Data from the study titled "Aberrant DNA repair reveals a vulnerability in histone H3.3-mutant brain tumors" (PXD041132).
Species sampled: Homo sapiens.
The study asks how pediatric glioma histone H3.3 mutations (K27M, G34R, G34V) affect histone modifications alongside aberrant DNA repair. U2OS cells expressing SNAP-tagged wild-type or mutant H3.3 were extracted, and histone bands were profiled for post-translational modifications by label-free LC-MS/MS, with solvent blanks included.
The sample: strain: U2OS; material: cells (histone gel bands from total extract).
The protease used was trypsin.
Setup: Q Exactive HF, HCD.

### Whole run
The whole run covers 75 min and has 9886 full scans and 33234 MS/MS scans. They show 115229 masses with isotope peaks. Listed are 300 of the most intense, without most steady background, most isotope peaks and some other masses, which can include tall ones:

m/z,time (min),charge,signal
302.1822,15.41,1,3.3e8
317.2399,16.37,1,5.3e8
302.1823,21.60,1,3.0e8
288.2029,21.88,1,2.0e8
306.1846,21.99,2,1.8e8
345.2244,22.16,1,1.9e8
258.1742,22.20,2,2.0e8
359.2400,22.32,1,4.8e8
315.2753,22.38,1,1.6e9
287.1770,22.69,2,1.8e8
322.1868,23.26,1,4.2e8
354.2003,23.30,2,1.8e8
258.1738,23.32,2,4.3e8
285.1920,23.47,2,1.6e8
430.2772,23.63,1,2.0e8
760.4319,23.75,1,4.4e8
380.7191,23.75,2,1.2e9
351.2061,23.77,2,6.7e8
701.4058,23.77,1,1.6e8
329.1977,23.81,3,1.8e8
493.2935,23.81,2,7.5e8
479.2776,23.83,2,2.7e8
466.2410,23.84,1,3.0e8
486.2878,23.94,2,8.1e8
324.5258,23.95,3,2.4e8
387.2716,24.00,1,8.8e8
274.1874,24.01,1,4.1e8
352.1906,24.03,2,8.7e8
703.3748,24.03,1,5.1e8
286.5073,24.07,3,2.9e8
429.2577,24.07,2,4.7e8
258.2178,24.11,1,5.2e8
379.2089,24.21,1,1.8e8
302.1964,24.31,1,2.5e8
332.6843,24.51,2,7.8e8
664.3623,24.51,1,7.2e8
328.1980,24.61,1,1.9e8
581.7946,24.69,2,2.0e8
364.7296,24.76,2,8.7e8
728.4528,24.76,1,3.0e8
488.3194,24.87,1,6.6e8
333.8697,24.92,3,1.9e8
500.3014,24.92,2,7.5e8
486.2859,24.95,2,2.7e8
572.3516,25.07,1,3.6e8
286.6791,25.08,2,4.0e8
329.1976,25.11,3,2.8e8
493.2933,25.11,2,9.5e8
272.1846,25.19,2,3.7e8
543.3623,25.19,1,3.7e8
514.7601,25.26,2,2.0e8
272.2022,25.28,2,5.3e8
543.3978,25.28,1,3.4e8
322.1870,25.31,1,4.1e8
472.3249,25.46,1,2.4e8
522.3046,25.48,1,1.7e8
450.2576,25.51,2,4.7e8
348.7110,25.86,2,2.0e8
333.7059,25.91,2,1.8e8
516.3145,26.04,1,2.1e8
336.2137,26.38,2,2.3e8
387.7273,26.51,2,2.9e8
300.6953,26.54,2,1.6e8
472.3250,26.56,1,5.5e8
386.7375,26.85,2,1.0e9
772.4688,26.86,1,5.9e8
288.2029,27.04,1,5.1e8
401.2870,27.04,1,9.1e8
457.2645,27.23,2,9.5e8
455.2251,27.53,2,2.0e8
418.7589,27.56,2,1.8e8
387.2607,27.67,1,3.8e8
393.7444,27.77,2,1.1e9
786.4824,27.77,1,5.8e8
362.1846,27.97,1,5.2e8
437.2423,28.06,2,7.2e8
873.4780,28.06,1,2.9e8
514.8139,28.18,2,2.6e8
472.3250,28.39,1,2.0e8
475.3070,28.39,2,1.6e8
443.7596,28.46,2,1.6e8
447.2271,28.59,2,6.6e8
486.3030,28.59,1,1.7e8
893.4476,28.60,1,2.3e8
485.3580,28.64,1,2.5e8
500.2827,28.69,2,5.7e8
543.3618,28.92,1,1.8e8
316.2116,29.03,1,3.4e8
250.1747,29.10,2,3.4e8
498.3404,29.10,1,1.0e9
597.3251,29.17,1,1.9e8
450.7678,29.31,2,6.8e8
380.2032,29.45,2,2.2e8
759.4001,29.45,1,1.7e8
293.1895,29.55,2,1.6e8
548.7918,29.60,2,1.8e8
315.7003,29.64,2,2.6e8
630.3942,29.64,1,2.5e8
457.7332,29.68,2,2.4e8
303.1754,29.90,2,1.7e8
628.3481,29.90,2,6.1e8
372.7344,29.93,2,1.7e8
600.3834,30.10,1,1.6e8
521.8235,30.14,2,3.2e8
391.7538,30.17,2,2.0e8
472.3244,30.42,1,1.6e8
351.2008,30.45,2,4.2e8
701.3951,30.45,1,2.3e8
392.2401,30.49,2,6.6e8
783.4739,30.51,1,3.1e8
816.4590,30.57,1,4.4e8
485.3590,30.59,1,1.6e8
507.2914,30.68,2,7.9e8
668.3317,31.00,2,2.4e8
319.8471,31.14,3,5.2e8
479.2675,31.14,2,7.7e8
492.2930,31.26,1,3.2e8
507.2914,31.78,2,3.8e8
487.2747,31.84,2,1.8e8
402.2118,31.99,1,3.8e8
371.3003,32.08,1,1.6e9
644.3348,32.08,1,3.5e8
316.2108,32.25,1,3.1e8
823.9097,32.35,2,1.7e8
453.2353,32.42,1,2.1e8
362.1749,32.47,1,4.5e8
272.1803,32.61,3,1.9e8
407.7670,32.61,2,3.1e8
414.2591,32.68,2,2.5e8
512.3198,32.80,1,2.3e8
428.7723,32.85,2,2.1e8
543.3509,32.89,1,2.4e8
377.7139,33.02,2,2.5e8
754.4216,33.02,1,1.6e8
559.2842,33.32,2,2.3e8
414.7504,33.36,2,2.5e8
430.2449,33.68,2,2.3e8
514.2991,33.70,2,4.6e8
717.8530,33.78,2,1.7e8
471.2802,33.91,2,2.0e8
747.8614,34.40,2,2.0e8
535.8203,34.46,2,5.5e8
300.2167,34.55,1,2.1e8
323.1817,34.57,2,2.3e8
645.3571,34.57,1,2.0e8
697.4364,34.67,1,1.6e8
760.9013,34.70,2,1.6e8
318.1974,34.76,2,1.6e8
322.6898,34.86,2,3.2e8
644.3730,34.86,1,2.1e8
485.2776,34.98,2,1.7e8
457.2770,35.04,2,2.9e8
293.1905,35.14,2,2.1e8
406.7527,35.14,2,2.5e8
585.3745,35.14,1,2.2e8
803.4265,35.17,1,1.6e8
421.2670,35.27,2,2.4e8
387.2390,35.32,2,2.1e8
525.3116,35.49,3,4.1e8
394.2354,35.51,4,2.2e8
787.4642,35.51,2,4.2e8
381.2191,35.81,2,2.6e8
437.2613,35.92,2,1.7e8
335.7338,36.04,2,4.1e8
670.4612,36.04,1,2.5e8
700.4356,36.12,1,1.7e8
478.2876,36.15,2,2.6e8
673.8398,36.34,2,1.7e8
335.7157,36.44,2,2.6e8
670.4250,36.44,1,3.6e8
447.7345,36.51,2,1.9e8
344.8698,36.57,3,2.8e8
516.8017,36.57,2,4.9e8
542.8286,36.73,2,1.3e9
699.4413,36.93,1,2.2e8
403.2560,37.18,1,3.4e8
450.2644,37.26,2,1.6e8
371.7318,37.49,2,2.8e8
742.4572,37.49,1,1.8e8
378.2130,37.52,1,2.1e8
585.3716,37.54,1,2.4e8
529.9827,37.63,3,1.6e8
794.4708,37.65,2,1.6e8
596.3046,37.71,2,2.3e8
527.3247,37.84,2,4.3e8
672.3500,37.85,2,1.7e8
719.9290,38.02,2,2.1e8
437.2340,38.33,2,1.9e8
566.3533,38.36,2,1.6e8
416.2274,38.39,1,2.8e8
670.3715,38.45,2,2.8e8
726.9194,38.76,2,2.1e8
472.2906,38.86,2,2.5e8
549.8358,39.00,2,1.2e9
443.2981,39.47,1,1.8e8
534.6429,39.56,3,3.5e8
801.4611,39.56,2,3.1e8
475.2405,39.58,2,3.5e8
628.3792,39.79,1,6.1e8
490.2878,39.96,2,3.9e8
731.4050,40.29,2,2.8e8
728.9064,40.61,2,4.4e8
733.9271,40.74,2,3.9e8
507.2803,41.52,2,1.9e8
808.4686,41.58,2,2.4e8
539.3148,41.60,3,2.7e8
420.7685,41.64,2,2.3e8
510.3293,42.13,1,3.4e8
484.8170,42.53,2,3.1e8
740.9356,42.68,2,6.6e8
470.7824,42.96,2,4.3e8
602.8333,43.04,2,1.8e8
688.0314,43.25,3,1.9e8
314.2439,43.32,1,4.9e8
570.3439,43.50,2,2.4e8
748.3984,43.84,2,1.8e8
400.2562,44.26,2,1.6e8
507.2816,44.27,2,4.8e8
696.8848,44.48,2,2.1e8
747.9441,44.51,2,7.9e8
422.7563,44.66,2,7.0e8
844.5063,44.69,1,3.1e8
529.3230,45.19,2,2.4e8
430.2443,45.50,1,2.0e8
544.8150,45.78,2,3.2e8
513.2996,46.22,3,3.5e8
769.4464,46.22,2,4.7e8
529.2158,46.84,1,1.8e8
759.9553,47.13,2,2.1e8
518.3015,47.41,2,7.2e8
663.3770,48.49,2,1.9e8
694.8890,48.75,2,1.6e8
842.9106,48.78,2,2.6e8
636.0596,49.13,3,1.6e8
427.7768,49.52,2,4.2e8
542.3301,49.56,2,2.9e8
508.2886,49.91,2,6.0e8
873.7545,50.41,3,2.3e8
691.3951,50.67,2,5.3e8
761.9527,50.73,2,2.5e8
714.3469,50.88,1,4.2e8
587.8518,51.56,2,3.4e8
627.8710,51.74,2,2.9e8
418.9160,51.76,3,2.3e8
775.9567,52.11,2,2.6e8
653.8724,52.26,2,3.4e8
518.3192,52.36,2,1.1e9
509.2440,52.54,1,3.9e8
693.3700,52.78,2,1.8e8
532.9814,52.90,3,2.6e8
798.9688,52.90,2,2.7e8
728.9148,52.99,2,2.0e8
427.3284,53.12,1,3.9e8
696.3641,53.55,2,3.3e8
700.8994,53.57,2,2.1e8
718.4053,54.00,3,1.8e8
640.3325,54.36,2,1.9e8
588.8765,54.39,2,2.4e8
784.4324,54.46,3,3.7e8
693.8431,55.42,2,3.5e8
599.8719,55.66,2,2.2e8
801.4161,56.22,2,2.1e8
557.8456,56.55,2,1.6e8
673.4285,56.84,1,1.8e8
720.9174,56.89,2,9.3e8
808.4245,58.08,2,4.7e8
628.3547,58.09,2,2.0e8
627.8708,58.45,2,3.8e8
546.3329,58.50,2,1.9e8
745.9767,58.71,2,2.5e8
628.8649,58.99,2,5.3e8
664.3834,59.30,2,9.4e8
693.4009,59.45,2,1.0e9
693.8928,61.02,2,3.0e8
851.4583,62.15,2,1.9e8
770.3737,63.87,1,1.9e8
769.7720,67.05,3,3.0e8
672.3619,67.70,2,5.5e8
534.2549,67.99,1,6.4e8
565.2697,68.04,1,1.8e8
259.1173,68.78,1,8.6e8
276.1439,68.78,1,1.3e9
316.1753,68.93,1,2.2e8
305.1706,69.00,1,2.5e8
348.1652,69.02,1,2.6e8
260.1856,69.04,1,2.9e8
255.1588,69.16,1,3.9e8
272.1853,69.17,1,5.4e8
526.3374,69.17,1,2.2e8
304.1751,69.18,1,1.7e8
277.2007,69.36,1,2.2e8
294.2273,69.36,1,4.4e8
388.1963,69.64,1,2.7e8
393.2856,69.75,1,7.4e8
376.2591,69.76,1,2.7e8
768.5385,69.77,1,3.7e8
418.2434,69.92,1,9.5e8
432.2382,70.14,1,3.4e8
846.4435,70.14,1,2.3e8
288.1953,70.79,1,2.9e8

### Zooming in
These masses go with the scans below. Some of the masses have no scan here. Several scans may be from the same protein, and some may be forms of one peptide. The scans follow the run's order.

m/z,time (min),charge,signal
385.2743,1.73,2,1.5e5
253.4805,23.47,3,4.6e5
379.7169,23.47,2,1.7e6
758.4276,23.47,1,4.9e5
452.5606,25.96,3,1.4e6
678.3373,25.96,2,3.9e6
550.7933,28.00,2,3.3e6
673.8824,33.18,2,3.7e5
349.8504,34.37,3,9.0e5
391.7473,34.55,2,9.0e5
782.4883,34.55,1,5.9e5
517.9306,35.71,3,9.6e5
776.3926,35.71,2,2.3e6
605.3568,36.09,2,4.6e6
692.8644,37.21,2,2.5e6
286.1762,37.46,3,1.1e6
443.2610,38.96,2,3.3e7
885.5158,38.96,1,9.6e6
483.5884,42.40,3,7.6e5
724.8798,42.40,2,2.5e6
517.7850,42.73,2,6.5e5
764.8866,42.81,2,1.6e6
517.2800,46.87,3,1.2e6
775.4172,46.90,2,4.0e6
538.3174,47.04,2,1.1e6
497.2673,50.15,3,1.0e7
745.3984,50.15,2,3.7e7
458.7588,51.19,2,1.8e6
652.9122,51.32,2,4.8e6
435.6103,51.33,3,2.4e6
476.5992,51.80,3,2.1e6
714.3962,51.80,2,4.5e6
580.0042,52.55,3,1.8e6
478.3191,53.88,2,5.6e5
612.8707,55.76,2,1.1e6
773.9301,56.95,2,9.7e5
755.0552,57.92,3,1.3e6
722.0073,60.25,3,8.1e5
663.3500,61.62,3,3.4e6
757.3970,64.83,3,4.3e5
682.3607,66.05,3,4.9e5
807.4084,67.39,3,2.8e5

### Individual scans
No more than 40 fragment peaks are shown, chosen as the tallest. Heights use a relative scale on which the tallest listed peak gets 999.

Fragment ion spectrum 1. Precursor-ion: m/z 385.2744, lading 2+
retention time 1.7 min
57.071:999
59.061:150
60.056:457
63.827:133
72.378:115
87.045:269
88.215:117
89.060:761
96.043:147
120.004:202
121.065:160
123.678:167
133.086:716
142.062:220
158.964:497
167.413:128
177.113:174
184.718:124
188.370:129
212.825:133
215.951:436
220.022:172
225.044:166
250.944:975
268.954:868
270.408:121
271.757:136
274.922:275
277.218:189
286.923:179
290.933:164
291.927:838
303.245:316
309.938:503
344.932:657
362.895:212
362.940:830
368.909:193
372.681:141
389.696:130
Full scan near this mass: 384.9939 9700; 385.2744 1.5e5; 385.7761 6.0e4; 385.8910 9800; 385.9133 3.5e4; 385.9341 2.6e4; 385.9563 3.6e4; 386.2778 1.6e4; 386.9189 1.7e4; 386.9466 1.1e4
Possible sequences: unassigned

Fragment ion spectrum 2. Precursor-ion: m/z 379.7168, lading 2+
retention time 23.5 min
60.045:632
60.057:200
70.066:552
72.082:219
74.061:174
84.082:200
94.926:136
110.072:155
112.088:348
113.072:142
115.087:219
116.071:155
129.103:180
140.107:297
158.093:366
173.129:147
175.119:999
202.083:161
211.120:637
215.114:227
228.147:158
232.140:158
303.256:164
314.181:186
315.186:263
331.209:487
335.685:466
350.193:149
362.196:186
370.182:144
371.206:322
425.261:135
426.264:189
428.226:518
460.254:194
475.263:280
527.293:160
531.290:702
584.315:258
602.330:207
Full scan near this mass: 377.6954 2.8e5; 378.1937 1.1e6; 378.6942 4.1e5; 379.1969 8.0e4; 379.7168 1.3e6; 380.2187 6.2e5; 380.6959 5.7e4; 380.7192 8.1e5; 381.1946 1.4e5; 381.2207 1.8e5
Possible sequences:
1. ARAEVGR - 0.99
Source protein: Homer protein homolog 3 (HOMER3, Q9NSC5)
Ion assignments:
175.119  y1
232.140  y2
331.209  y3
460.254  y4
531.290  y5
228.147  b2
428.226  b4
527.293  b5
584.315  b6
158.093  y1-NH3
215.114  y2-NH3
314.181  y3-NH3
335.685  y6-NH3^2
211.120  b2-NH3
371.206  p-NH3^2
72.082  immonium V
112.088  immonium R-NH3

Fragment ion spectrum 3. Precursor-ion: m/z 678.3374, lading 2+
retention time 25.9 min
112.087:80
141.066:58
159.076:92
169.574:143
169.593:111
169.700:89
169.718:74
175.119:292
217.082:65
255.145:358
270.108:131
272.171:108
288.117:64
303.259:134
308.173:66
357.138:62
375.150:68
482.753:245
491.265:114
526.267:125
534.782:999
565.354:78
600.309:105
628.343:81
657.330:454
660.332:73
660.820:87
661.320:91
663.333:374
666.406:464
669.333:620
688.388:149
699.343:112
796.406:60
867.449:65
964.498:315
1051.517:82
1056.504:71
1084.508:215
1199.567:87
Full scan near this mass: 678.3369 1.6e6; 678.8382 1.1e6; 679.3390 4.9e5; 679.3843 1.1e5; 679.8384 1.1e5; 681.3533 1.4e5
Possible sequences:
1. ASESPARGPSGSPR - 0.99
Source protein: Cytoplasmic dynein 1 light intermediate chain 2 (DYNC1LI2, O43237)
Ion assignments:
175.119  y1
272.171  y2
600.309  y6
657.330  y7
491.265  y10^2
534.782  y11^2
159.076  b2
288.117  b3
375.150  b4
699.343  b7
1084.508  b12
255.145  y2-NH3
796.406  y8-NH3
867.449  y9-NH3
964.498  y10-NH3
482.753  y10-NH3^2
1051.517  y11-NH3
526.267  y11-NH3^2
141.066  b2-H2O
270.108  b3-H2O
357.138  b4-H2O
1056.504  a12
669.333  p-H2O^2
217.082  internal SE
112.087  immonium R-NH3

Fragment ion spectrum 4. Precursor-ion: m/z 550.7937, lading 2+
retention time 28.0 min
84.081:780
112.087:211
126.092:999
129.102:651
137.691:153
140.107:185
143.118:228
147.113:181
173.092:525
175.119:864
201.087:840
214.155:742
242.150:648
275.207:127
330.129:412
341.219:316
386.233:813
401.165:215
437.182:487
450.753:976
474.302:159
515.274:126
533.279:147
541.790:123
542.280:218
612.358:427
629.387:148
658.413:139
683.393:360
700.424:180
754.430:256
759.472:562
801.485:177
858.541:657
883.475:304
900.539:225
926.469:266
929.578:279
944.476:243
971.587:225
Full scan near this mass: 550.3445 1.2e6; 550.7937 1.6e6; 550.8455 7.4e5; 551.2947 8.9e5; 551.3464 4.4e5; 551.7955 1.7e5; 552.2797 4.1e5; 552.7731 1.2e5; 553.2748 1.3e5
Possible sequences:
1. AEEAAGQLRR - 0.99
Source protein: Retinol dehydrogenase 14 (RDH14, Q9HBH5)
Ion assignments:
175.119  y1
629.387  y5
700.424  y6
386.233  y7^2
450.753  y8^2
515.274  y9^2
201.087  b2
330.129  b3
401.165  b4
926.469  b9
612.358  y5-NH3
683.393  y6-NH3
754.430  y7-NH3
883.475  y8-NH3
173.092  a2
541.790  p-H2O^2
542.280  p-NH3^2
214.155  internal QL-CO
242.150  internal QL
112.087  immonium R-NH3

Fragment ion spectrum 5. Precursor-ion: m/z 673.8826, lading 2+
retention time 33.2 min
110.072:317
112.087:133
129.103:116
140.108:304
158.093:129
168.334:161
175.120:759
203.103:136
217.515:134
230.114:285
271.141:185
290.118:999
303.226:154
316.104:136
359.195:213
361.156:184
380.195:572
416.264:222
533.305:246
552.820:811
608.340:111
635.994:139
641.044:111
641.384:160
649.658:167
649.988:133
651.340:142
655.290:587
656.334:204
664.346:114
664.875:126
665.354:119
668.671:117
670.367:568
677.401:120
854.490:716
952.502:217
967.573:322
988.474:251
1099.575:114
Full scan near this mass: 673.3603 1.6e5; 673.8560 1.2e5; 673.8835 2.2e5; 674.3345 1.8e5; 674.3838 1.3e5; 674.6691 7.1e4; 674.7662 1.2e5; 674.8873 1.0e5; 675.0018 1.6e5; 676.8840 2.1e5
Possible sequences:
1. IEHIK[+56.0262]HSK[+56.0262]SR - 0.90
Source protein: Large ribosomal subunit protein eL21 (RPL21, P46778)
Ion assignments:
175.120  y1
533.305  y4
670.367  y5
854.490  y6
967.573  y7
552.820  y8^2
380.195  b3
677.401  b5
158.093  y1-NH3
608.340  y9-H2O^2
664.875  p-H2O^2
359.195  internal SK[+56.0262]S
110.072  immonium H
112.087  immonium R-NH3

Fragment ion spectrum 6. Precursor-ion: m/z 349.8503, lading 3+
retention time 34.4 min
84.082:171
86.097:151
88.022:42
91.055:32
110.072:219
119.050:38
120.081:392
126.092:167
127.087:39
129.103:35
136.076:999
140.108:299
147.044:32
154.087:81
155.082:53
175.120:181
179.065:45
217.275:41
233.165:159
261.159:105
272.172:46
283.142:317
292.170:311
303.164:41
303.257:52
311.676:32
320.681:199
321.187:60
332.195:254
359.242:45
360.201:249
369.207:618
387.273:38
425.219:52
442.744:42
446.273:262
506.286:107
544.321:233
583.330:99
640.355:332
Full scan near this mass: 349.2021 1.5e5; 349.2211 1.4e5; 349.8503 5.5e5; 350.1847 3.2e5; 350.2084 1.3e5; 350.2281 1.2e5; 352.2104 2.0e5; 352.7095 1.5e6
Possible sequences:
1. YFPGHSK[+56.0262]R - 0.90
Source protein: WD repeat-containing protein 82 (WDR82, Q6UXN9)
Ion assignments:
175.120  y1
359.242  y2
446.273  y3
583.330  y4
292.170  y4^2
640.355  y5
320.681  y5^2
369.207  y6^2
442.744  y7^2
311.676  y5-H2O^2
360.201  y6-H2O^2
283.142  a2
127.087  internal PG-CO
155.082  internal PG
110.072  immonium H
120.081  immonium F
136.076  immonium Y

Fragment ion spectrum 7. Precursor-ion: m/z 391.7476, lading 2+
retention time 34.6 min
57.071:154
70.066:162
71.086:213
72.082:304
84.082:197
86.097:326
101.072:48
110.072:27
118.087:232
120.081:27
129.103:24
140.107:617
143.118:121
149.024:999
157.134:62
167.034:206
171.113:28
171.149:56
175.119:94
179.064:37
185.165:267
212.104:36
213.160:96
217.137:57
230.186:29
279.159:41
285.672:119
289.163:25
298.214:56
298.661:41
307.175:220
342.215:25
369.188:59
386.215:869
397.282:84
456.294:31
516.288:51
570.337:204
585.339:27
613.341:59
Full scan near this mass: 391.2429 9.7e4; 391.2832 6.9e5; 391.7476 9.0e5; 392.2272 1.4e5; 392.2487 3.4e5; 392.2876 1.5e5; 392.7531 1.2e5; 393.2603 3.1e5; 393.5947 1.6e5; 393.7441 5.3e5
Possible sequences:
1. VLK[+56.0262]PGGR - 0.90
Source protein: 2-methoxy-6-polyprenyl-1,4-benzoquinol methylase, mitochondrial (COQ5, Q5HYK3)
Ion assignments:
175.119  y1
289.163  y3
386.215  y4
570.337  y5
285.672  y5^2
342.215  y6^2
213.160  b2
397.282  b3
369.188  y4-NH3
185.165  a2
212.104  internal PGG
298.214  internal LK[+56.0262]
70.066  immonium P
72.082  immonium V
86.097  immonium L/I

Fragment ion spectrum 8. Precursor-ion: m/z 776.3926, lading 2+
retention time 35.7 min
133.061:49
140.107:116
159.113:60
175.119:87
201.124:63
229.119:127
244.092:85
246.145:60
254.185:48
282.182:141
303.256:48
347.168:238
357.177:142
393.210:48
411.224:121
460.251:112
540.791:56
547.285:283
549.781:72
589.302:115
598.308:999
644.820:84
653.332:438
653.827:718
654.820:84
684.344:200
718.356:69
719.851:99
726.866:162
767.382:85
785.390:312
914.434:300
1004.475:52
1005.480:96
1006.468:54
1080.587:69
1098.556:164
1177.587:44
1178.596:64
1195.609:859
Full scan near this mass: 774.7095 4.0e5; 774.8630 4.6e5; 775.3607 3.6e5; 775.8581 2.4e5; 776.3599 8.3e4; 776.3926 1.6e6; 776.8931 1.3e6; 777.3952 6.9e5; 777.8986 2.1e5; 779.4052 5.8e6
Possible sequences:
1. IDQPK[+56.0262]ETHSIGRD - 0.90
Source protein: Ester hydrolase C11orf54 (C11orf54, Q9H0W9)
Ion assignments:
347.168  y3
460.251  y4
547.285  y5
684.344  y6
785.390  y7
914.434  y8
1098.556  y9
549.781  y9^2
1195.609  y10
598.308  y10^2
719.851  y12^2
229.119  b2
357.177  b3
1177.587  y10-H2O
589.302  y10-H2O^2
653.332  y11-H2O^2
653.827  y11-NH3^2
201.124  a2
244.092  internal DQ
254.185  internal PK[+56.0262]-CO
282.182  internal PK[+56.0262]
411.224  internal PK[+56.0262]E

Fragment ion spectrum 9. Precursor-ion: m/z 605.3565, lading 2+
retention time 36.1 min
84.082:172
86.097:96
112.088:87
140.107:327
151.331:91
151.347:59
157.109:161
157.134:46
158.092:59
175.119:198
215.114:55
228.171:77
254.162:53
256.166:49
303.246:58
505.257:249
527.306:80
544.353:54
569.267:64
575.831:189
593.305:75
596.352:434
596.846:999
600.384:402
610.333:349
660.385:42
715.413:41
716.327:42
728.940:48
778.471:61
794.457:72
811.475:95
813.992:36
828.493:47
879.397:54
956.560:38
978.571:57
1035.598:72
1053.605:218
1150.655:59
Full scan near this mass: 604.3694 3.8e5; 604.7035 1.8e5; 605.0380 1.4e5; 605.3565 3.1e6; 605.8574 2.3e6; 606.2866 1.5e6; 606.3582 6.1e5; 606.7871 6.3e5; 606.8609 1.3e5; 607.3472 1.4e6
Possible sequences:
1. RPQIDK[+56.0262]K[+56.0262]GR - 0.90
Source protein: Thioredoxin-related transmembrane protein 2 (TMX2, Q9Y320)
Ion assignments:
175.119  y1
600.384  y4
715.413  y5
828.493  y6
956.560  y7
1053.605  y8
527.306  y8^2
254.162  b2
610.333  b5
794.457  b6
978.571  b7
1035.598  b8
157.109  y1-H2O
158.092  y1-NH3
215.114  y2-NH3
811.475  y6-NH3
593.305  b5-NH3
596.352  p-H2O^2
596.846  p-NH3^2
86.097  immonium L/I
112.088  immonium R-NH3

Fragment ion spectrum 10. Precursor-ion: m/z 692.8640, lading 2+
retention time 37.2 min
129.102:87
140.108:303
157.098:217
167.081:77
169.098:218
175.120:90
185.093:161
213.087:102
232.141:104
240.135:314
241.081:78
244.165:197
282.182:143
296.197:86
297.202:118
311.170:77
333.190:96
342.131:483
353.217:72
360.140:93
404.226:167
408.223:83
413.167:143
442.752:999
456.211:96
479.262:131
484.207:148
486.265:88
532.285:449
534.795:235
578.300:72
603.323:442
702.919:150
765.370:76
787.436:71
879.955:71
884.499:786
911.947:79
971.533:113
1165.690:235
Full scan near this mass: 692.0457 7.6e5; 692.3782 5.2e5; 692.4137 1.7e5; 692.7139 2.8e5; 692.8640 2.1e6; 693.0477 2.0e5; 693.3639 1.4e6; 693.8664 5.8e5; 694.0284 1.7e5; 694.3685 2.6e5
Possible sequences:
1. QTSPSPK[+56.0262]AGAATGR - 0.90
Source protein: ATP synthase F(1) complex subunit beta, mitochondrial (ATP5F1B, P06576)
Ion assignments:
175.120  y1
232.141  y2
333.190  y3
404.226  y4
532.285  y6
603.323  y7
884.499  y9
442.752  y9^2
971.533  y10
486.265  y10^2
534.795  y11^2
213.087  b2-NH3
484.207  b5-NH3
157.098  internal SP-CO
167.081  internal SP-H2O
185.093  internal SP
282.182  internal PK[+56.0262]
353.217  internal PK[+56.0262]A

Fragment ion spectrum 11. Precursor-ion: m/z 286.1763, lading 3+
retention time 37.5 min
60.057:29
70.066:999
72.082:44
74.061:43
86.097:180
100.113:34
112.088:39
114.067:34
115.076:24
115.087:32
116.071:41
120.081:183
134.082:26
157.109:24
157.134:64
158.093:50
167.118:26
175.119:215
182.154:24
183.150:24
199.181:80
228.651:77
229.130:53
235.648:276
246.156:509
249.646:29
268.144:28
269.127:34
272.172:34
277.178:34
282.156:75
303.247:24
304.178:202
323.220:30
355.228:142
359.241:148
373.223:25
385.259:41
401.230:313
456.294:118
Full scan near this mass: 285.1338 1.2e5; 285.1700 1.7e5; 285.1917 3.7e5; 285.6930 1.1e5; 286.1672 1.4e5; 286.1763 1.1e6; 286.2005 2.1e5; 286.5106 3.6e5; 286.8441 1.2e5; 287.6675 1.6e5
Possible sequences:
1. FRPPIAR - 0.99
Source protein: Quinone oxidoreductase-like protein 1 (CRYZL1, O95825)
Ion assignments:
175.119  y1
246.156  y2
359.241  y3
456.294  y4
228.651  y4^2
277.178  y5^2
355.228  y6^2
304.178  b2
401.230  b3
249.646  b4^2
157.109  y1-H2O
158.093  y1-NH3
229.130  y2-NH3
70.066  immonium P
86.097  immonium L/I
112.088  immonium R-NH3
120.081  immonium F

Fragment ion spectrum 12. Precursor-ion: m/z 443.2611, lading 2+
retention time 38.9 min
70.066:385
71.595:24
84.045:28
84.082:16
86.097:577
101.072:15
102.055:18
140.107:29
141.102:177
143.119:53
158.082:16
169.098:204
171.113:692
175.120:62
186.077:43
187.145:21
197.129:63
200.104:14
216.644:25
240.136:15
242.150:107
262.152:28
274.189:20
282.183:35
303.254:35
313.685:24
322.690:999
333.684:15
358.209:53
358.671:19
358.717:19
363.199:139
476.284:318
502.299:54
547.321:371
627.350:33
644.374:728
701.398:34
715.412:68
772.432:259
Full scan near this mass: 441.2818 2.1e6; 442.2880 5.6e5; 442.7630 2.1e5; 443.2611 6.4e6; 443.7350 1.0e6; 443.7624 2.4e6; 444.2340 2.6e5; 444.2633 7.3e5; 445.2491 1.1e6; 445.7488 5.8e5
Possible sequences:
1. LGAPALTSR - 0.99
Source protein: Serine hydroxymethyltransferase, mitochondrial (SHMT2, P34897)
Ion assignments:
175.120  y1
262.152  y2
363.199  y3
476.284  y4
547.321  y5
644.374  y6
322.690  y6^2
715.412  y7
358.209  y7^2
772.432  y8
171.113  b2
242.150  b3
627.350  y6-NH3
313.685  y6-H2O^2
143.119  a2
141.102  internal AP-CO
169.098  internal AP
240.136  internal APA
282.183  internal PAL
70.066  immonium P
86.097  immonium L/I

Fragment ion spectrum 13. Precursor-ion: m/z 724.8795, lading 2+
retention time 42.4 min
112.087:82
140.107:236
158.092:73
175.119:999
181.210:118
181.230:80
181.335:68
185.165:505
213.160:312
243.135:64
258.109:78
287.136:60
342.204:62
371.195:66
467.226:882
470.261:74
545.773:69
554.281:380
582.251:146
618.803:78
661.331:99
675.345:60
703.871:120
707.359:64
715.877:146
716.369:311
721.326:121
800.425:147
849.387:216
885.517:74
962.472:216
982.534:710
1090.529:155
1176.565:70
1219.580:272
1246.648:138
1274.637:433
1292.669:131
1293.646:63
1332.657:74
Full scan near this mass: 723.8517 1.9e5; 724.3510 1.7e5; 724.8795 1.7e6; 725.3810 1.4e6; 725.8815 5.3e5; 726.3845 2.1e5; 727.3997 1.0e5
Possible sequences:
1. VLEQLQRDYER - 0.99
Source protein: Ubiquitin-like protein 4A (UBL4A, P11441)
Ion assignments:
175.119  y1
467.226  y3
582.251  y4
554.281  y8^2
618.803  y9^2
675.345  y10^2
213.160  b2
342.204  b3
470.261  b4
982.534  b8
1274.637  b10
158.092  y1-NH3
287.136  y2-NH3
721.326  y5-NH3
849.387  y6-NH3
962.472  y7-NH3
1090.529  y8-NH3
545.773  y8-NH3^2
1219.580  y9-NH3
1332.657  y10-NH3
185.165  a2
1246.648  a10
715.877  p-H2O^2
716.369  p-NH3^2
243.135  internal LE
258.109  internal EQ
371.195  internal LEQ
112.087  immonium R-NH3

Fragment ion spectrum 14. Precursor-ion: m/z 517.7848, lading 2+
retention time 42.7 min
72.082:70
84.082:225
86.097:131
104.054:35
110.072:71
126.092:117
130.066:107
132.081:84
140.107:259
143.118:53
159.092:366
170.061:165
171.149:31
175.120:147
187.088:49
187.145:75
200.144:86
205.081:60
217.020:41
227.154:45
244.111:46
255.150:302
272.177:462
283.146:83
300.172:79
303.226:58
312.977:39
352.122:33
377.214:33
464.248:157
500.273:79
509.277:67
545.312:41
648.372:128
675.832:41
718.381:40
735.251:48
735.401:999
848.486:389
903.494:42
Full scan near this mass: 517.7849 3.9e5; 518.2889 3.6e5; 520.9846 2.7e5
Possible sequences:
1. WLSK[+56.0262]STTR - 0.90
Source protein: Nuclear distribution protein nudE homolog 1 (NDE1, Q9NXR1)
Ion assignments:
175.120  y1
377.214  y3
464.248  y4
648.372  y5
735.401  y6
848.486  y7
300.172  b2
718.381  y6-NH3
272.177  a2
509.277  p-NH3^2
86.097  immonium L/I
159.092  immonium W

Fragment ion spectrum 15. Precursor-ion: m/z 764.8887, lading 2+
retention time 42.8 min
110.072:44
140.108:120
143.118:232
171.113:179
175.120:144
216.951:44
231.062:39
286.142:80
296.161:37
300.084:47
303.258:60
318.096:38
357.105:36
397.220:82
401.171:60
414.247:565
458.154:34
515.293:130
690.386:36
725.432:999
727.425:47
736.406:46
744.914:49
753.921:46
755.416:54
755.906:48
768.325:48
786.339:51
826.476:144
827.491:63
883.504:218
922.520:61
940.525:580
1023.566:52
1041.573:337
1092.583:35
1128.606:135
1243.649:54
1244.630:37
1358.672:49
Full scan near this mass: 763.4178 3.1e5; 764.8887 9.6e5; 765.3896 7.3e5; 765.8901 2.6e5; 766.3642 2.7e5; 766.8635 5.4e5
Possible sequences:
1. GLDDSTGGTPLTPAAR - 0.90
Source protein: Nuclear distribution protein nudE homolog 1 (NDE1, Q9NXR1)
Ion assignments:
175.120  y1
414.247  y4
515.293  y5
725.432  y7
826.476  y8
883.504  y9
940.525  y10
1041.573  y11
1128.606  y12
1243.649  y13
1358.672  y14
171.113  b2
286.142  b3
401.171  b4
397.220  y4-NH3
922.520  y10-H2O
1023.566  y11-H2O
786.339  b9-H2O
143.118  a2
231.062  internal DD
300.084  internal DDS-H2O
318.096  internal DDS

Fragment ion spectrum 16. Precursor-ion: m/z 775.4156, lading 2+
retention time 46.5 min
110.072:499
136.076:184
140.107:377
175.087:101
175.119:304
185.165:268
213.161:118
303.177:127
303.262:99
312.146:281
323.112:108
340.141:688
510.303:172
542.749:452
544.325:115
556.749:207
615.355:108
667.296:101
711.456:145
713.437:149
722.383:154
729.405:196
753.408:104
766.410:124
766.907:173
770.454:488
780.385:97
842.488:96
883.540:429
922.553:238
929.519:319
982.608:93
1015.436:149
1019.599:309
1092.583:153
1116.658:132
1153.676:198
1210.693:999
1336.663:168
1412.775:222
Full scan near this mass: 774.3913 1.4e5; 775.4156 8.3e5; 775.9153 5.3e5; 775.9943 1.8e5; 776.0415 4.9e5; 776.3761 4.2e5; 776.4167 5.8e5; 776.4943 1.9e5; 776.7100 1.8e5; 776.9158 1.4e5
Possible sequences:
1. LVDEYSLNAGK[+56.0262]QR with an M+1 precursor - 0.90
Source protein: Hexokinase-1 (HK1, P19367)
Ion assignments:
175.119  y1
303.177  y2
544.325  y4
615.355  y5
729.405  y6
842.488  y7
929.519  y8
1092.583  y9
1336.663  y11
213.161  b2
185.165  a2
136.076  immonium Y

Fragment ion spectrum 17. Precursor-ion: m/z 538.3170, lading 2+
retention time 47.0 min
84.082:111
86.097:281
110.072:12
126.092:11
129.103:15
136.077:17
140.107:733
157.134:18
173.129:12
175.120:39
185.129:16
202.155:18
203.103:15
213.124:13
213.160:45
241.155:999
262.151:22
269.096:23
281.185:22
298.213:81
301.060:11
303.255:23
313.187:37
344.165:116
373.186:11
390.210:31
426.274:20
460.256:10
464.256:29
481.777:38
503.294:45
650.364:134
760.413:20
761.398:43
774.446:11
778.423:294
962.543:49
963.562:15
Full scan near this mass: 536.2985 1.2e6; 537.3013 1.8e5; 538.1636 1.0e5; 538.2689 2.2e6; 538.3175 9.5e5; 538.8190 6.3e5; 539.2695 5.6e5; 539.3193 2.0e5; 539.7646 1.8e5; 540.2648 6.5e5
Possible sequences:
1. IK[+56.0262]QFLQSR - 0.90
Source protein: Signal transducer and activator of transcription 3 (STAT3, P40763)
Ion assignments:
175.120  y1
262.151  y2
390.210  y3
503.294  y4
650.364  y5
778.423  y6
962.543  y7
481.777  y7^2
298.213  b2
426.274  b3
373.186  y3-NH3
760.413  y6-H2O
761.398  y6-NH3
281.185  b2-NH3
460.256  internal K[+56.0262]QF
86.097  immonium L/I

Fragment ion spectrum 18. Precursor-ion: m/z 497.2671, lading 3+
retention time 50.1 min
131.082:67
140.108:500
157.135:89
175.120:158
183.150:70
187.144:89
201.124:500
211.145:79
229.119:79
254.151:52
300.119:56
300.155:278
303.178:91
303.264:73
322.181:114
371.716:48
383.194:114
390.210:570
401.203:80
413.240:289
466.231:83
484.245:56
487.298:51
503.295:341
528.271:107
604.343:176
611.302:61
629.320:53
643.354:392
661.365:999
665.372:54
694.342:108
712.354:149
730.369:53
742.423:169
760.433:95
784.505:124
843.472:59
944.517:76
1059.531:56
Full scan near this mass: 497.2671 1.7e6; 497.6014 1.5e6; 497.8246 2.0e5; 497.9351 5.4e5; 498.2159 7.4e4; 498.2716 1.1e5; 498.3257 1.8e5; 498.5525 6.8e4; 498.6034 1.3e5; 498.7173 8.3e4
Possible sequences:
1. DIK[+56.0262]DTTVGTLSQR - 0.90
Source protein: 26S proteasome non-ATPase regulatory subunit 7 (PSMD7, P51665)
Ion assignments:
175.120  y1
303.178  y2
390.210  y3
503.295  y4
604.343  y5
661.365  y6
760.433  y7
229.119  b2
413.240  b3
528.271  b4
629.320  b5
730.369  b6
643.354  y6-H2O
322.181  y6-H2O^2
742.423  y7-H2O
371.716  y7-H2O^2
843.472  y8-H2O
944.517  y9-H2O
611.302  b5-H2O
712.354  b6-H2O
201.124  a2
300.155  internal K[+56.0262]D
383.194  internal K[+56.0262]DT-H2O
401.203  internal K[+56.0262]DT

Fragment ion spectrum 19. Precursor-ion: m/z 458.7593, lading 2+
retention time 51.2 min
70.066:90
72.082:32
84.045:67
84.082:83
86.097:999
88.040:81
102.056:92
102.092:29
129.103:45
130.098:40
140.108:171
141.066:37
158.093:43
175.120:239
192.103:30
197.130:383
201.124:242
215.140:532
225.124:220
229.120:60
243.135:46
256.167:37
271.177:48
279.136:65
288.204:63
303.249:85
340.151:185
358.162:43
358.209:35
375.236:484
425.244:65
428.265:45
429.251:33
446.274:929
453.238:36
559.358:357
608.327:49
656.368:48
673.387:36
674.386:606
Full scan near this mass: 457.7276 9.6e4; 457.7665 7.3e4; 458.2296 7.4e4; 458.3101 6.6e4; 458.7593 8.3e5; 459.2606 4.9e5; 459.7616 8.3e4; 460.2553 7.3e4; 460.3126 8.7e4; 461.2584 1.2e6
Possible sequences:
1. ELDLASLR - 0.99
Source protein: Retinol dehydrogenase 14 (RDH14, Q9HBH5)
Ion assignments:
175.120  y1
288.204  y2
375.236  y3
446.274  y4
559.358  y5
674.386  y6
243.135  b2
358.162  b3
158.093  y1-NH3
271.177  y2-NH3
358.209  y3-NH3
428.265  y4-H2O
429.251  y4-NH3
225.124  b2-H2O
340.151  b3-H2O
453.238  b4-H2O
102.056  a1
215.140  a2
201.124  internal SL
229.120  internal LD
84.045  immonium E-H2O
86.097  immonium L/I
88.040  immonium D

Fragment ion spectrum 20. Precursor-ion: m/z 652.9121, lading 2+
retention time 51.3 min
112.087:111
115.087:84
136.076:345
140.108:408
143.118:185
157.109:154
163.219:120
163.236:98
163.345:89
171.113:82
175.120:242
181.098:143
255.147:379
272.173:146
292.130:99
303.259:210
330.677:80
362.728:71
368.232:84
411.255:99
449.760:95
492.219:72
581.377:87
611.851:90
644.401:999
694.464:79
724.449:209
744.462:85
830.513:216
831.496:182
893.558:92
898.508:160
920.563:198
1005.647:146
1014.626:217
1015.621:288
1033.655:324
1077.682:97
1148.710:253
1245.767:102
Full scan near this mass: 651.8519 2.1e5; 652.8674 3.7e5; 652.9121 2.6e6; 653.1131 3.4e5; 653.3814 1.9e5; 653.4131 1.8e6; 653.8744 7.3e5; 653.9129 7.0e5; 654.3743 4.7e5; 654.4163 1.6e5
Possible sequences:
1. RALAAQLPVLPR - 0.99
Source protein: Oxaloacetate tautomerase FAHD2A, mitochondrial (FAHD2A, Q96GK7)
Ion assignments:
175.120  y1
272.173  y2
581.377  y5
694.464  y6
893.558  y8
1077.682  y10
1148.710  y11
724.449  b7
362.728  b7^2
411.255  b8^2
920.563  b9
1033.655  b10
157.109  y1-H2O
255.147  y2-NH3
368.232  y3-NH3
644.401  p-NH3^2
112.087  immonium R-NH3

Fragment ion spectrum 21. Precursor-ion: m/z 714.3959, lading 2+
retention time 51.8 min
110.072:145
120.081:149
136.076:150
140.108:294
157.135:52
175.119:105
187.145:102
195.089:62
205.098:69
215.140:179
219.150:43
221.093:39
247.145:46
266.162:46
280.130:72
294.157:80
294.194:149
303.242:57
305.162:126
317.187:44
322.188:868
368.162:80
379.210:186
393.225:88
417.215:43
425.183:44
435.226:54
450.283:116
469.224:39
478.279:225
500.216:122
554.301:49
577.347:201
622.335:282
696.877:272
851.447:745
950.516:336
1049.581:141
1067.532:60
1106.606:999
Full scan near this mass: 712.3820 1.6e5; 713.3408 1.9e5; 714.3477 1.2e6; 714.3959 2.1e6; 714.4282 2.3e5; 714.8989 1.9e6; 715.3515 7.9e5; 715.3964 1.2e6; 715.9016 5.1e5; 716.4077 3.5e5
Possible sequences:
1. K[+56.0262]HGVVPLATYMR - 0.90
Source protein: Large ribosomal subunit protein eL21 (RPL21, P46778)
Ion assignments:
175.119  y1
469.224  y3
851.447  y7
950.516  y8
1049.581  y9
1106.606  y10
622.335  y11^2
322.188  b2
379.210  b3
478.279  b4
577.347  b5
305.162  b2-NH3
157.135  a1
294.194  a2
450.283  a4
195.089  internal HG
294.157  internal HGV
393.225  internal HGVV
110.072  immonium H
136.076  immonium Y

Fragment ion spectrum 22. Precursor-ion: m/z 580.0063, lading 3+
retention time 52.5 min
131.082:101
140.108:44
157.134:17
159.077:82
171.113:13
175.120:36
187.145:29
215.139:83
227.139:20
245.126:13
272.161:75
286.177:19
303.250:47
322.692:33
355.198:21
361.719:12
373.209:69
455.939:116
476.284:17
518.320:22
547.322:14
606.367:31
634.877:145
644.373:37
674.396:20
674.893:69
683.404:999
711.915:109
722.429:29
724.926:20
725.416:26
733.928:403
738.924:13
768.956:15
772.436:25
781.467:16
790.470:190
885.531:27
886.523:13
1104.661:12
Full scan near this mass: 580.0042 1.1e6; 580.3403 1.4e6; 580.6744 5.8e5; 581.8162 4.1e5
Relative to scan 12, this peptide measures about 852.49 Da heavier. The peaks in common include scan 12's y1, y4, y5, y6, y6^2 and y8.
Possible sequences:
1. SAITPGGLRLGAPALTSR - 0.99
Source protein: Serine hydroxymethyltransferase, mitochondrial (SHMT2, P34897)
Ion assignments:
175.120  y1
476.284  y4
547.322  y5
644.373  y6
322.692  y6^2
772.436  y8
606.367  y12^2
634.877  y13^2
683.404  y14^2
733.928  y15^2
790.470  y16^2
159.077  b2
272.161  b3
373.209  b4
245.126  y2-NH3
674.396  y14-H2O^2
674.893  y14-NH3^2
724.926  y15-H2O^2
725.416  y15-NH3^2
781.467  y16-H2O^2
355.198  b4-H2O
131.082  a2
171.113  internal GL
187.145  internal IT-CO
215.139  internal IT
286.177  internal AIT

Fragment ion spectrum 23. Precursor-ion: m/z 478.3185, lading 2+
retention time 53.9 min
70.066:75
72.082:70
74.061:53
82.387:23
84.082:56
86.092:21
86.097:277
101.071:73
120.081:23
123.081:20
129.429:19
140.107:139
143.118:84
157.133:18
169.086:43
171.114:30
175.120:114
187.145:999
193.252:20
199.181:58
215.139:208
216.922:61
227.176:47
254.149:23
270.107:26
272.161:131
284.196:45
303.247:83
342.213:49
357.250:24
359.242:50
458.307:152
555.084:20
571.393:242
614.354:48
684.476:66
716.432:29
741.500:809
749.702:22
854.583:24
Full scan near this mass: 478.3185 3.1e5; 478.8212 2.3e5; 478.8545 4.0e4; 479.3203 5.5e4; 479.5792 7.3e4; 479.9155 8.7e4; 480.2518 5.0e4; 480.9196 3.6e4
Possible sequences:
1. TLGLLVK[+56.0262]R - 0.90
Source protein: Partitioning defective 3 homolog (PARD3, Q8TEW0)
Ion assignments:
175.120  y1
359.242  y2
458.307  y3
571.393  y4
684.476  y5
741.500  y6
854.583  y7
215.139  b2
272.161  b3
342.213  y2-NH3
254.149  b3-H2O
74.061  a1
187.145  a2
143.118  internal LG-CO
171.114  internal LG
199.181  internal LL-CO
227.176  internal LL
284.196  internal VK[+56.0262]
72.082  immonium V
86.097  immonium L/I

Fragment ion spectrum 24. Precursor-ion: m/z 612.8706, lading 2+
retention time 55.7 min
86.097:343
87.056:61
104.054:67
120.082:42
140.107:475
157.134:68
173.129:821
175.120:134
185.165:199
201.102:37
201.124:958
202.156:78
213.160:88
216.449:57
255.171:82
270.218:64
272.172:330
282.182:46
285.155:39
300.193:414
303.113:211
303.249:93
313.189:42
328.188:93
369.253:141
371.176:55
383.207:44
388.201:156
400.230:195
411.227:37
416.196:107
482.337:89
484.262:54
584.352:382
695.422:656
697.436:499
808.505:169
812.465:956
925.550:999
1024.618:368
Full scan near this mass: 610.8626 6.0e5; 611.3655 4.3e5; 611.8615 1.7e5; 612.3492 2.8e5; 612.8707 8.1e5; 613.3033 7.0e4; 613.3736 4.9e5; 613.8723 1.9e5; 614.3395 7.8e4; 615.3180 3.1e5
Possible sequences:
1. SLVLDLK[+56.0262]QPR - 0.90
Source protein: Alpha-methylacyl-CoA racemase (AMACR, Q9UHK6)
Ion assignments:
175.120  y1
272.172  y2
400.230  y3
584.352  y4
697.436  y5
812.465  y6
925.550  y7
1024.618  y8
201.124  b2
300.193  b3
383.207  y3-NH3
282.182  b3-H2O
173.129  a2
185.165  internal LV-CO
213.160  internal LV
313.189  internal K[+56.0262]Q
328.188  internal VLD
86.097  immonium L/I

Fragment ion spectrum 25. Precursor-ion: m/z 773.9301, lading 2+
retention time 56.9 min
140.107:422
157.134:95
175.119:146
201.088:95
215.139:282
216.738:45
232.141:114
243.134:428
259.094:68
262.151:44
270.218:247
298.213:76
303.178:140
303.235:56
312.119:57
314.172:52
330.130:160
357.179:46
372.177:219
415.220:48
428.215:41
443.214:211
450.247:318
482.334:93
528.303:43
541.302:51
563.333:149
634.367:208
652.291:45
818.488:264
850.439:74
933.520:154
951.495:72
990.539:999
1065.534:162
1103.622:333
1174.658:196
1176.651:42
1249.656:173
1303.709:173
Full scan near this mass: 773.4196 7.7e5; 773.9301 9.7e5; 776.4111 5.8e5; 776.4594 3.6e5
Possible sequences:
1. K[+56.0262]LK[+56.0262]NTAEQFLSR - 0.85
Source protein: DNA polymerase alpha catalytic subunit (POLA1, P09884)
Ion assignments:
175.119  y1
262.151  y2
850.439  y7
951.495  y8
1065.534  y9
1249.656  y10
298.213  b2
482.334  b3
157.134  a1
270.218  a2

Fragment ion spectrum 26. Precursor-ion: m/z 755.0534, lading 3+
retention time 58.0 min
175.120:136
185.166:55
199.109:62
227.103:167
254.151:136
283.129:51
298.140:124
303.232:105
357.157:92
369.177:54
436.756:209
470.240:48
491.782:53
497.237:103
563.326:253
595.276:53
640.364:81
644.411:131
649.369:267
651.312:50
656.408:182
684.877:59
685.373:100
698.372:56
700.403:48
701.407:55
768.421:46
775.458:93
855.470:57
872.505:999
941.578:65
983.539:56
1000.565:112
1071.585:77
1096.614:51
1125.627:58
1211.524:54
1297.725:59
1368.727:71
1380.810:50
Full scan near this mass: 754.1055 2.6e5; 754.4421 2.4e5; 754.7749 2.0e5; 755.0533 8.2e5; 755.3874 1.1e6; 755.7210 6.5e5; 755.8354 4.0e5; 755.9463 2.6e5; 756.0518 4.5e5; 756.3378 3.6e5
Possible sequences:
1. ASLYSFPEPEAAQPMTK[+56.0262]K[+56.0262]R - 0.40
Source protein: Melanoma antigen preferentially expressed in tumors (PRAME, P78395), if the peptide is right
Ion assignments:
175.120  y1
644.411  y4
775.458  y5
872.505  y6
436.756  y6^2
1000.565  y7
1368.727  y11
684.877  y11^2
983.539  y7-NH3
491.782  y7-H2O^2
254.151  b3-H2O
651.312  b6-H2O
199.109  internal PE-CO
227.103  internal PE
298.140  internal PEA
369.177  internal PEAA
497.237  internal PEAAQ
595.276  internal PEPEAA

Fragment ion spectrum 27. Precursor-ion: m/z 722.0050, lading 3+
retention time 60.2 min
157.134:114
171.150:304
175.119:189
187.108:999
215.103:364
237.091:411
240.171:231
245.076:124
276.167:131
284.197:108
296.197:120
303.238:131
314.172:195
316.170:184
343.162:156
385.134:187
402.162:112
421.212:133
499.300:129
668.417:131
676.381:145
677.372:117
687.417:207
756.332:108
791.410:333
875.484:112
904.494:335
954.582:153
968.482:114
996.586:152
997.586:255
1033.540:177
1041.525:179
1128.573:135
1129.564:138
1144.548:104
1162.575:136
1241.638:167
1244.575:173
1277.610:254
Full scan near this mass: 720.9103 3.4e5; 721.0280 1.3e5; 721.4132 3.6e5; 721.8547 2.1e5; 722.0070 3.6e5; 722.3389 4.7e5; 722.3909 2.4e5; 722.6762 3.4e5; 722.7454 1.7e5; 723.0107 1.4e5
Possible sequences:
1. DVQGTDASLDEELDRVK[+56.0262]MS - 0.90
Source protein: Stomatin-like protein 2, mitochondrial (STOML2, Q9UJZ1)
Ion assignments:
237.091  y2
421.212  y3
676.381  y5
791.410  y6
904.494  y7
1033.540  y8
1162.575  y9
1277.610  y10
215.103  b2
343.162  b3
187.108  a2
245.076  internal DE
284.197  internal VK[+56.0262]
316.170  internal K[+56.0262]M
402.162  internal QGTD

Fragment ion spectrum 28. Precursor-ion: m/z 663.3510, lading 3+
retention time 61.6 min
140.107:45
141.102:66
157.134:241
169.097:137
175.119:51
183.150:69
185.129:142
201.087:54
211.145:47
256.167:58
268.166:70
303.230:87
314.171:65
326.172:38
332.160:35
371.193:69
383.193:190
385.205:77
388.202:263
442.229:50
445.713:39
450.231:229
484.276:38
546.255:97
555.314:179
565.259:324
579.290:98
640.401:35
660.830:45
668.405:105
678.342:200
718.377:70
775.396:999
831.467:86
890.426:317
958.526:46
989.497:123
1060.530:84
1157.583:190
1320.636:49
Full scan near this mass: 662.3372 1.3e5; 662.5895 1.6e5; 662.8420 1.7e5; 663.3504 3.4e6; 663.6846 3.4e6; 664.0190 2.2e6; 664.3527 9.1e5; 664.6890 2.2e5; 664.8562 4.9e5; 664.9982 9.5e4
Possible sequences:
1. AIAELGIYPAVDPLDSTSR - 0.98
Source protein: ATP synthase F(1) complex subunit beta, mitochondrial (ATP5F1B, P06576)
Ion assignments:
175.119  y1
450.231  y4
565.259  y5
678.342  y6
775.396  y7
388.202  y7^2
890.426  y8
445.713  y8^2
989.497  y9
1060.530  y10
1157.583  y11
579.290  y11^2
1320.636  y12
660.830  y12^2
185.129  b2
256.167  b3
385.205  b4
555.314  b6
668.405  b7
831.467  b8
157.134  a2
640.401  a7
141.102  internal PA-CO
169.097  internal PA
183.150  internal PL-CO
201.087  internal AE
211.145  internal PL
268.166  internal PAV
314.171  internal IAE
326.172  internal DPL
332.160  internal YPA
371.193  internal AELG
383.193  internal PAVD

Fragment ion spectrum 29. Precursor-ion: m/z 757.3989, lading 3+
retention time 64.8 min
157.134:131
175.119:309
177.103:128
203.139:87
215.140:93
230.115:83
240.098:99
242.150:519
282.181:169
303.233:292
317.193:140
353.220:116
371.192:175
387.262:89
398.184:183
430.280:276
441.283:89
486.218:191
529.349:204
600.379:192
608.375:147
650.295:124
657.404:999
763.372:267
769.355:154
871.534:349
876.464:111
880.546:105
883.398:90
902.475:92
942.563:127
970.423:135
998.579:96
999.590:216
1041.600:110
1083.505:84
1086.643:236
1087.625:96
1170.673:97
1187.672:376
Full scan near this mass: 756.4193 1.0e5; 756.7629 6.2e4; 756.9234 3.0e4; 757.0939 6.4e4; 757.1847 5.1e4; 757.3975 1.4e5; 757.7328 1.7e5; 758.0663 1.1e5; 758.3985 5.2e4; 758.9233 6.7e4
Possible sequences:
1. GK[+56.0262]EDPWNSITSGALTGAVLAAR - 0.90
Source protein: Mitochondrial import inner membrane translocase subunit Tim17-B (TIMM17B, O60830)
Ion assignments:
175.119  y1
317.193  y3
430.280  y4
529.349  y5
600.379  y6
657.404  y7
871.534  y9
942.563  y10
999.590  y11
1086.643  y12
1187.672  y13
242.150  b2
371.192  b3
486.218  b4
769.355  b6
883.398  b7
970.423  b8
1083.505  b9
215.140  internal IT
230.115  internal TGA
398.184  internal PWN

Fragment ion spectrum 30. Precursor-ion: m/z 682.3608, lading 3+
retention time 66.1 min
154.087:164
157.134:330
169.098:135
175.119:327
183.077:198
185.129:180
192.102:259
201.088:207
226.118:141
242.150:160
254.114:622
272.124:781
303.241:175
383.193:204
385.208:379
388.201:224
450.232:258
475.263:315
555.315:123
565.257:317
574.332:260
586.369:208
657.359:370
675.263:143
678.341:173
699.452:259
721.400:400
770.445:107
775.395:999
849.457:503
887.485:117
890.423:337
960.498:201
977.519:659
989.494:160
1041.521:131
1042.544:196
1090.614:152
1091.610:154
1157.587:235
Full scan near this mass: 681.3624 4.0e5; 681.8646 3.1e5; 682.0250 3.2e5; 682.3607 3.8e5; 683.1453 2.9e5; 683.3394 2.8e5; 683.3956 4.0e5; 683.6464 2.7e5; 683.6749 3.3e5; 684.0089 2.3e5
Possible sequences: none found

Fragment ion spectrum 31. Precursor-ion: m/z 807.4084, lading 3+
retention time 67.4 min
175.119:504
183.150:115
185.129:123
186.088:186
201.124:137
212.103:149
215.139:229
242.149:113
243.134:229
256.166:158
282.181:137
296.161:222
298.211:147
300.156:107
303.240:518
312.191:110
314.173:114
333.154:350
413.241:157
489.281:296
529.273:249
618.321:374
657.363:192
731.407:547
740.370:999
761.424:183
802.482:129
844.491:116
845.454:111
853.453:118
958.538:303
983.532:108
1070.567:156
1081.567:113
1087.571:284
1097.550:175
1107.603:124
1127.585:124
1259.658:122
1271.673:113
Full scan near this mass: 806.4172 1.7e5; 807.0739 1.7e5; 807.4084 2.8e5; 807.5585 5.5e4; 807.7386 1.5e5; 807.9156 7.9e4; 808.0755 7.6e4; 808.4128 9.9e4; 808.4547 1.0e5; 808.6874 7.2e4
Possible sequences:
1. NAFLESELDEK[+56.0262]ENLLESVQR with an M+1 precursor - 0.90
Source protein: Nuclear distribution protein nudE homolog 1 (NDE1, Q9NXR1)
Ion assignments:
175.119  y1
489.281  y4
618.321  y5
731.407  y6
844.491  y7
958.538  y8
1087.571  y9
186.088  b2
333.154  b3

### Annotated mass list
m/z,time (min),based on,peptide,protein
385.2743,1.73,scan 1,unlabelled,-
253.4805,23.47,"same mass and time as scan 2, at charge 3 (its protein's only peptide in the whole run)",ARAEVGR,HOMER3 (rests on one peptide)
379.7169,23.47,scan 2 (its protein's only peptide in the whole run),ARAEVGR,HOMER3 (rests on one peptide)
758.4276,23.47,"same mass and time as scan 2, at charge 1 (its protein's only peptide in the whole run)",ARAEVGR,HOMER3 (rests on one peptide)
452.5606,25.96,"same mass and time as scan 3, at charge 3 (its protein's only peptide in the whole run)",ASESPARGPSGSPR,DYNC1LI2 (rests on one peptide)
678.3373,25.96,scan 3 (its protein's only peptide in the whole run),ASESPARGPSGSPR,DYNC1LI2 (rests on one peptide)
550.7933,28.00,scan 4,AEEAAGQLRR,RDH14
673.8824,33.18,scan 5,IEHIK[+56.0262]HSK[+56.0262]SR,RPL21
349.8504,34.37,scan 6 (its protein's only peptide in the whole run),YFPGHSK[+56.0262]R,WDR82 (rests on one peptide)
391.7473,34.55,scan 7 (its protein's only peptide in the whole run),VLK[+56.0262]PGGR,COQ5 (rests on one peptide)
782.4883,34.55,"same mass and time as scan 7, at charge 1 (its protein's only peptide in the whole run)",VLK[+56.0262]PGGR,COQ5 (rests on one peptide)
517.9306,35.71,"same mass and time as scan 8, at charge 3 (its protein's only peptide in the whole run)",IDQPK[+56.0262]ETHSIGRD,C11orf54 (rests on one peptide)
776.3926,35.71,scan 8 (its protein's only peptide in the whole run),IDQPK[+56.0262]ETHSIGRD,C11orf54 (rests on one peptide)
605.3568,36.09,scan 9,RPQIDK[+56.0262]K[+56.0262]GR,TMX2
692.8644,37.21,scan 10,QTSPSPK[+56.0262]AGAATGR,ATP5F1B
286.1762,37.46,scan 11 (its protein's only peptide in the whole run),FRPPIAR,CRYZL1 (rests on one peptide)
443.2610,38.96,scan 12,LGAPALTSR,SHMT2
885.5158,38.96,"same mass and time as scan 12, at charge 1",LGAPALTSR,SHMT2
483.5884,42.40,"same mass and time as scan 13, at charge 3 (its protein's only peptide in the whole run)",VLEQLQRDYER,UBL4A (rests on one peptide)
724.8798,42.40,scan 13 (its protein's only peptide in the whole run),VLEQLQRDYER,UBL4A (rests on one peptide)
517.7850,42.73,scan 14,WLSK[+56.0262]STTR,NDE1
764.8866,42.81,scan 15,GLDDSTGGTPLTPAAR,NDE1
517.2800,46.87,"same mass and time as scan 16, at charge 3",LVDEYSLNAGK[+56.0262]QR with an M+1 precursor,HK1
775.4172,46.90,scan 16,LVDEYSLNAGK[+56.0262]QR with an M+1 precursor,HK1
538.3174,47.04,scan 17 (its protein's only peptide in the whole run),IK[+56.0262]QFLQSR,STAT3 (rests on one peptide)
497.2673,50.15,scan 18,DIK[+56.0262]DTTVGTLSQR,PSMD7
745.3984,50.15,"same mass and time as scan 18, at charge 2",DIK[+56.0262]DTTVGTLSQR,PSMD7
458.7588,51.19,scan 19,ELDLASLR,RDH14
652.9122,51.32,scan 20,RALAAQLPVLPR,FAHD2A
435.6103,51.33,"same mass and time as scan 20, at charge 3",RALAAQLPVLPR,FAHD2A
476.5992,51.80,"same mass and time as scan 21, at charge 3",K[+56.0262]HGVVPLATYMR,RPL21
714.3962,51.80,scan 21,K[+56.0262]HGVVPLATYMR,RPL21
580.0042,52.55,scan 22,SAITPGGLRLGAPALTSR,SHMT2
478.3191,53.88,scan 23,TLGLLVK[+56.0262]R,PARD3
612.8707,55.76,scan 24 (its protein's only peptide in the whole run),SLVLDLK[+56.0262]QPR,AMACR (rests on one peptide)
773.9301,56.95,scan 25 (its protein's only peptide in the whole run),K[+56.0262]LK[+56.0262]NTAEQFLSR,POLA1 (rests on one peptide)
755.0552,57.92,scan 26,ASLYSFPEPEAAQPMTK[+56.0262]K[+56.0262]R (only a guess),"PRAME, if the peptide is right"
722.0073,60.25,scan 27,DVQGTDASLDEELDRVK[+56.0262]MS,STOML2
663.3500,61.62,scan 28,AIAELGIYPAVDPLDSTSR,ATP5F1B
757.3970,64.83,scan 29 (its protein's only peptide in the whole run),GK[+56.0262]EDPWNSITSGALTGAVLAAR,TIMM17B (rests on one peptide)
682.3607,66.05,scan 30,unlabelled,-
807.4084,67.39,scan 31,NAFLESELDEK[+56.0262]ENLLESVQR with an M+1 precursor,NDE1

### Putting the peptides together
- Scans 4 and 19: 2 peptides of Retinol dehydrogenase 14 (RDH14, Q9HBH5). These scans cover residues 80-89 and 113-120 of its 336 residues.
- Scans 5 and 21: 2 peptides of Large ribosomal subunit protein eL21 (RPL21, P46778). These scans cover residues 21-32 and 93-102 of its 160 residues.
- Scans 10 and 28: 2 peptides of ATP synthase F(1) complex subunit beta, mitochondrial (ATP5F1B, P06576). These scans cover residues 49-62 and 388-406 of its 529 residues.
- Scans 12 and 22: 2 peptides of Serine hydroxymethyltransferase, mitochondrial (SHMT2, P34897). These scans cover residues 417-434 of its 504 residues.
- Scans 14, 15 and 31: 3 peptides of Nuclear distribution protein nudE homolog 1 (NDE1, Q9NXR1). These scans cover residues 149-168, 235-250 and 323-330 of its 335 residues.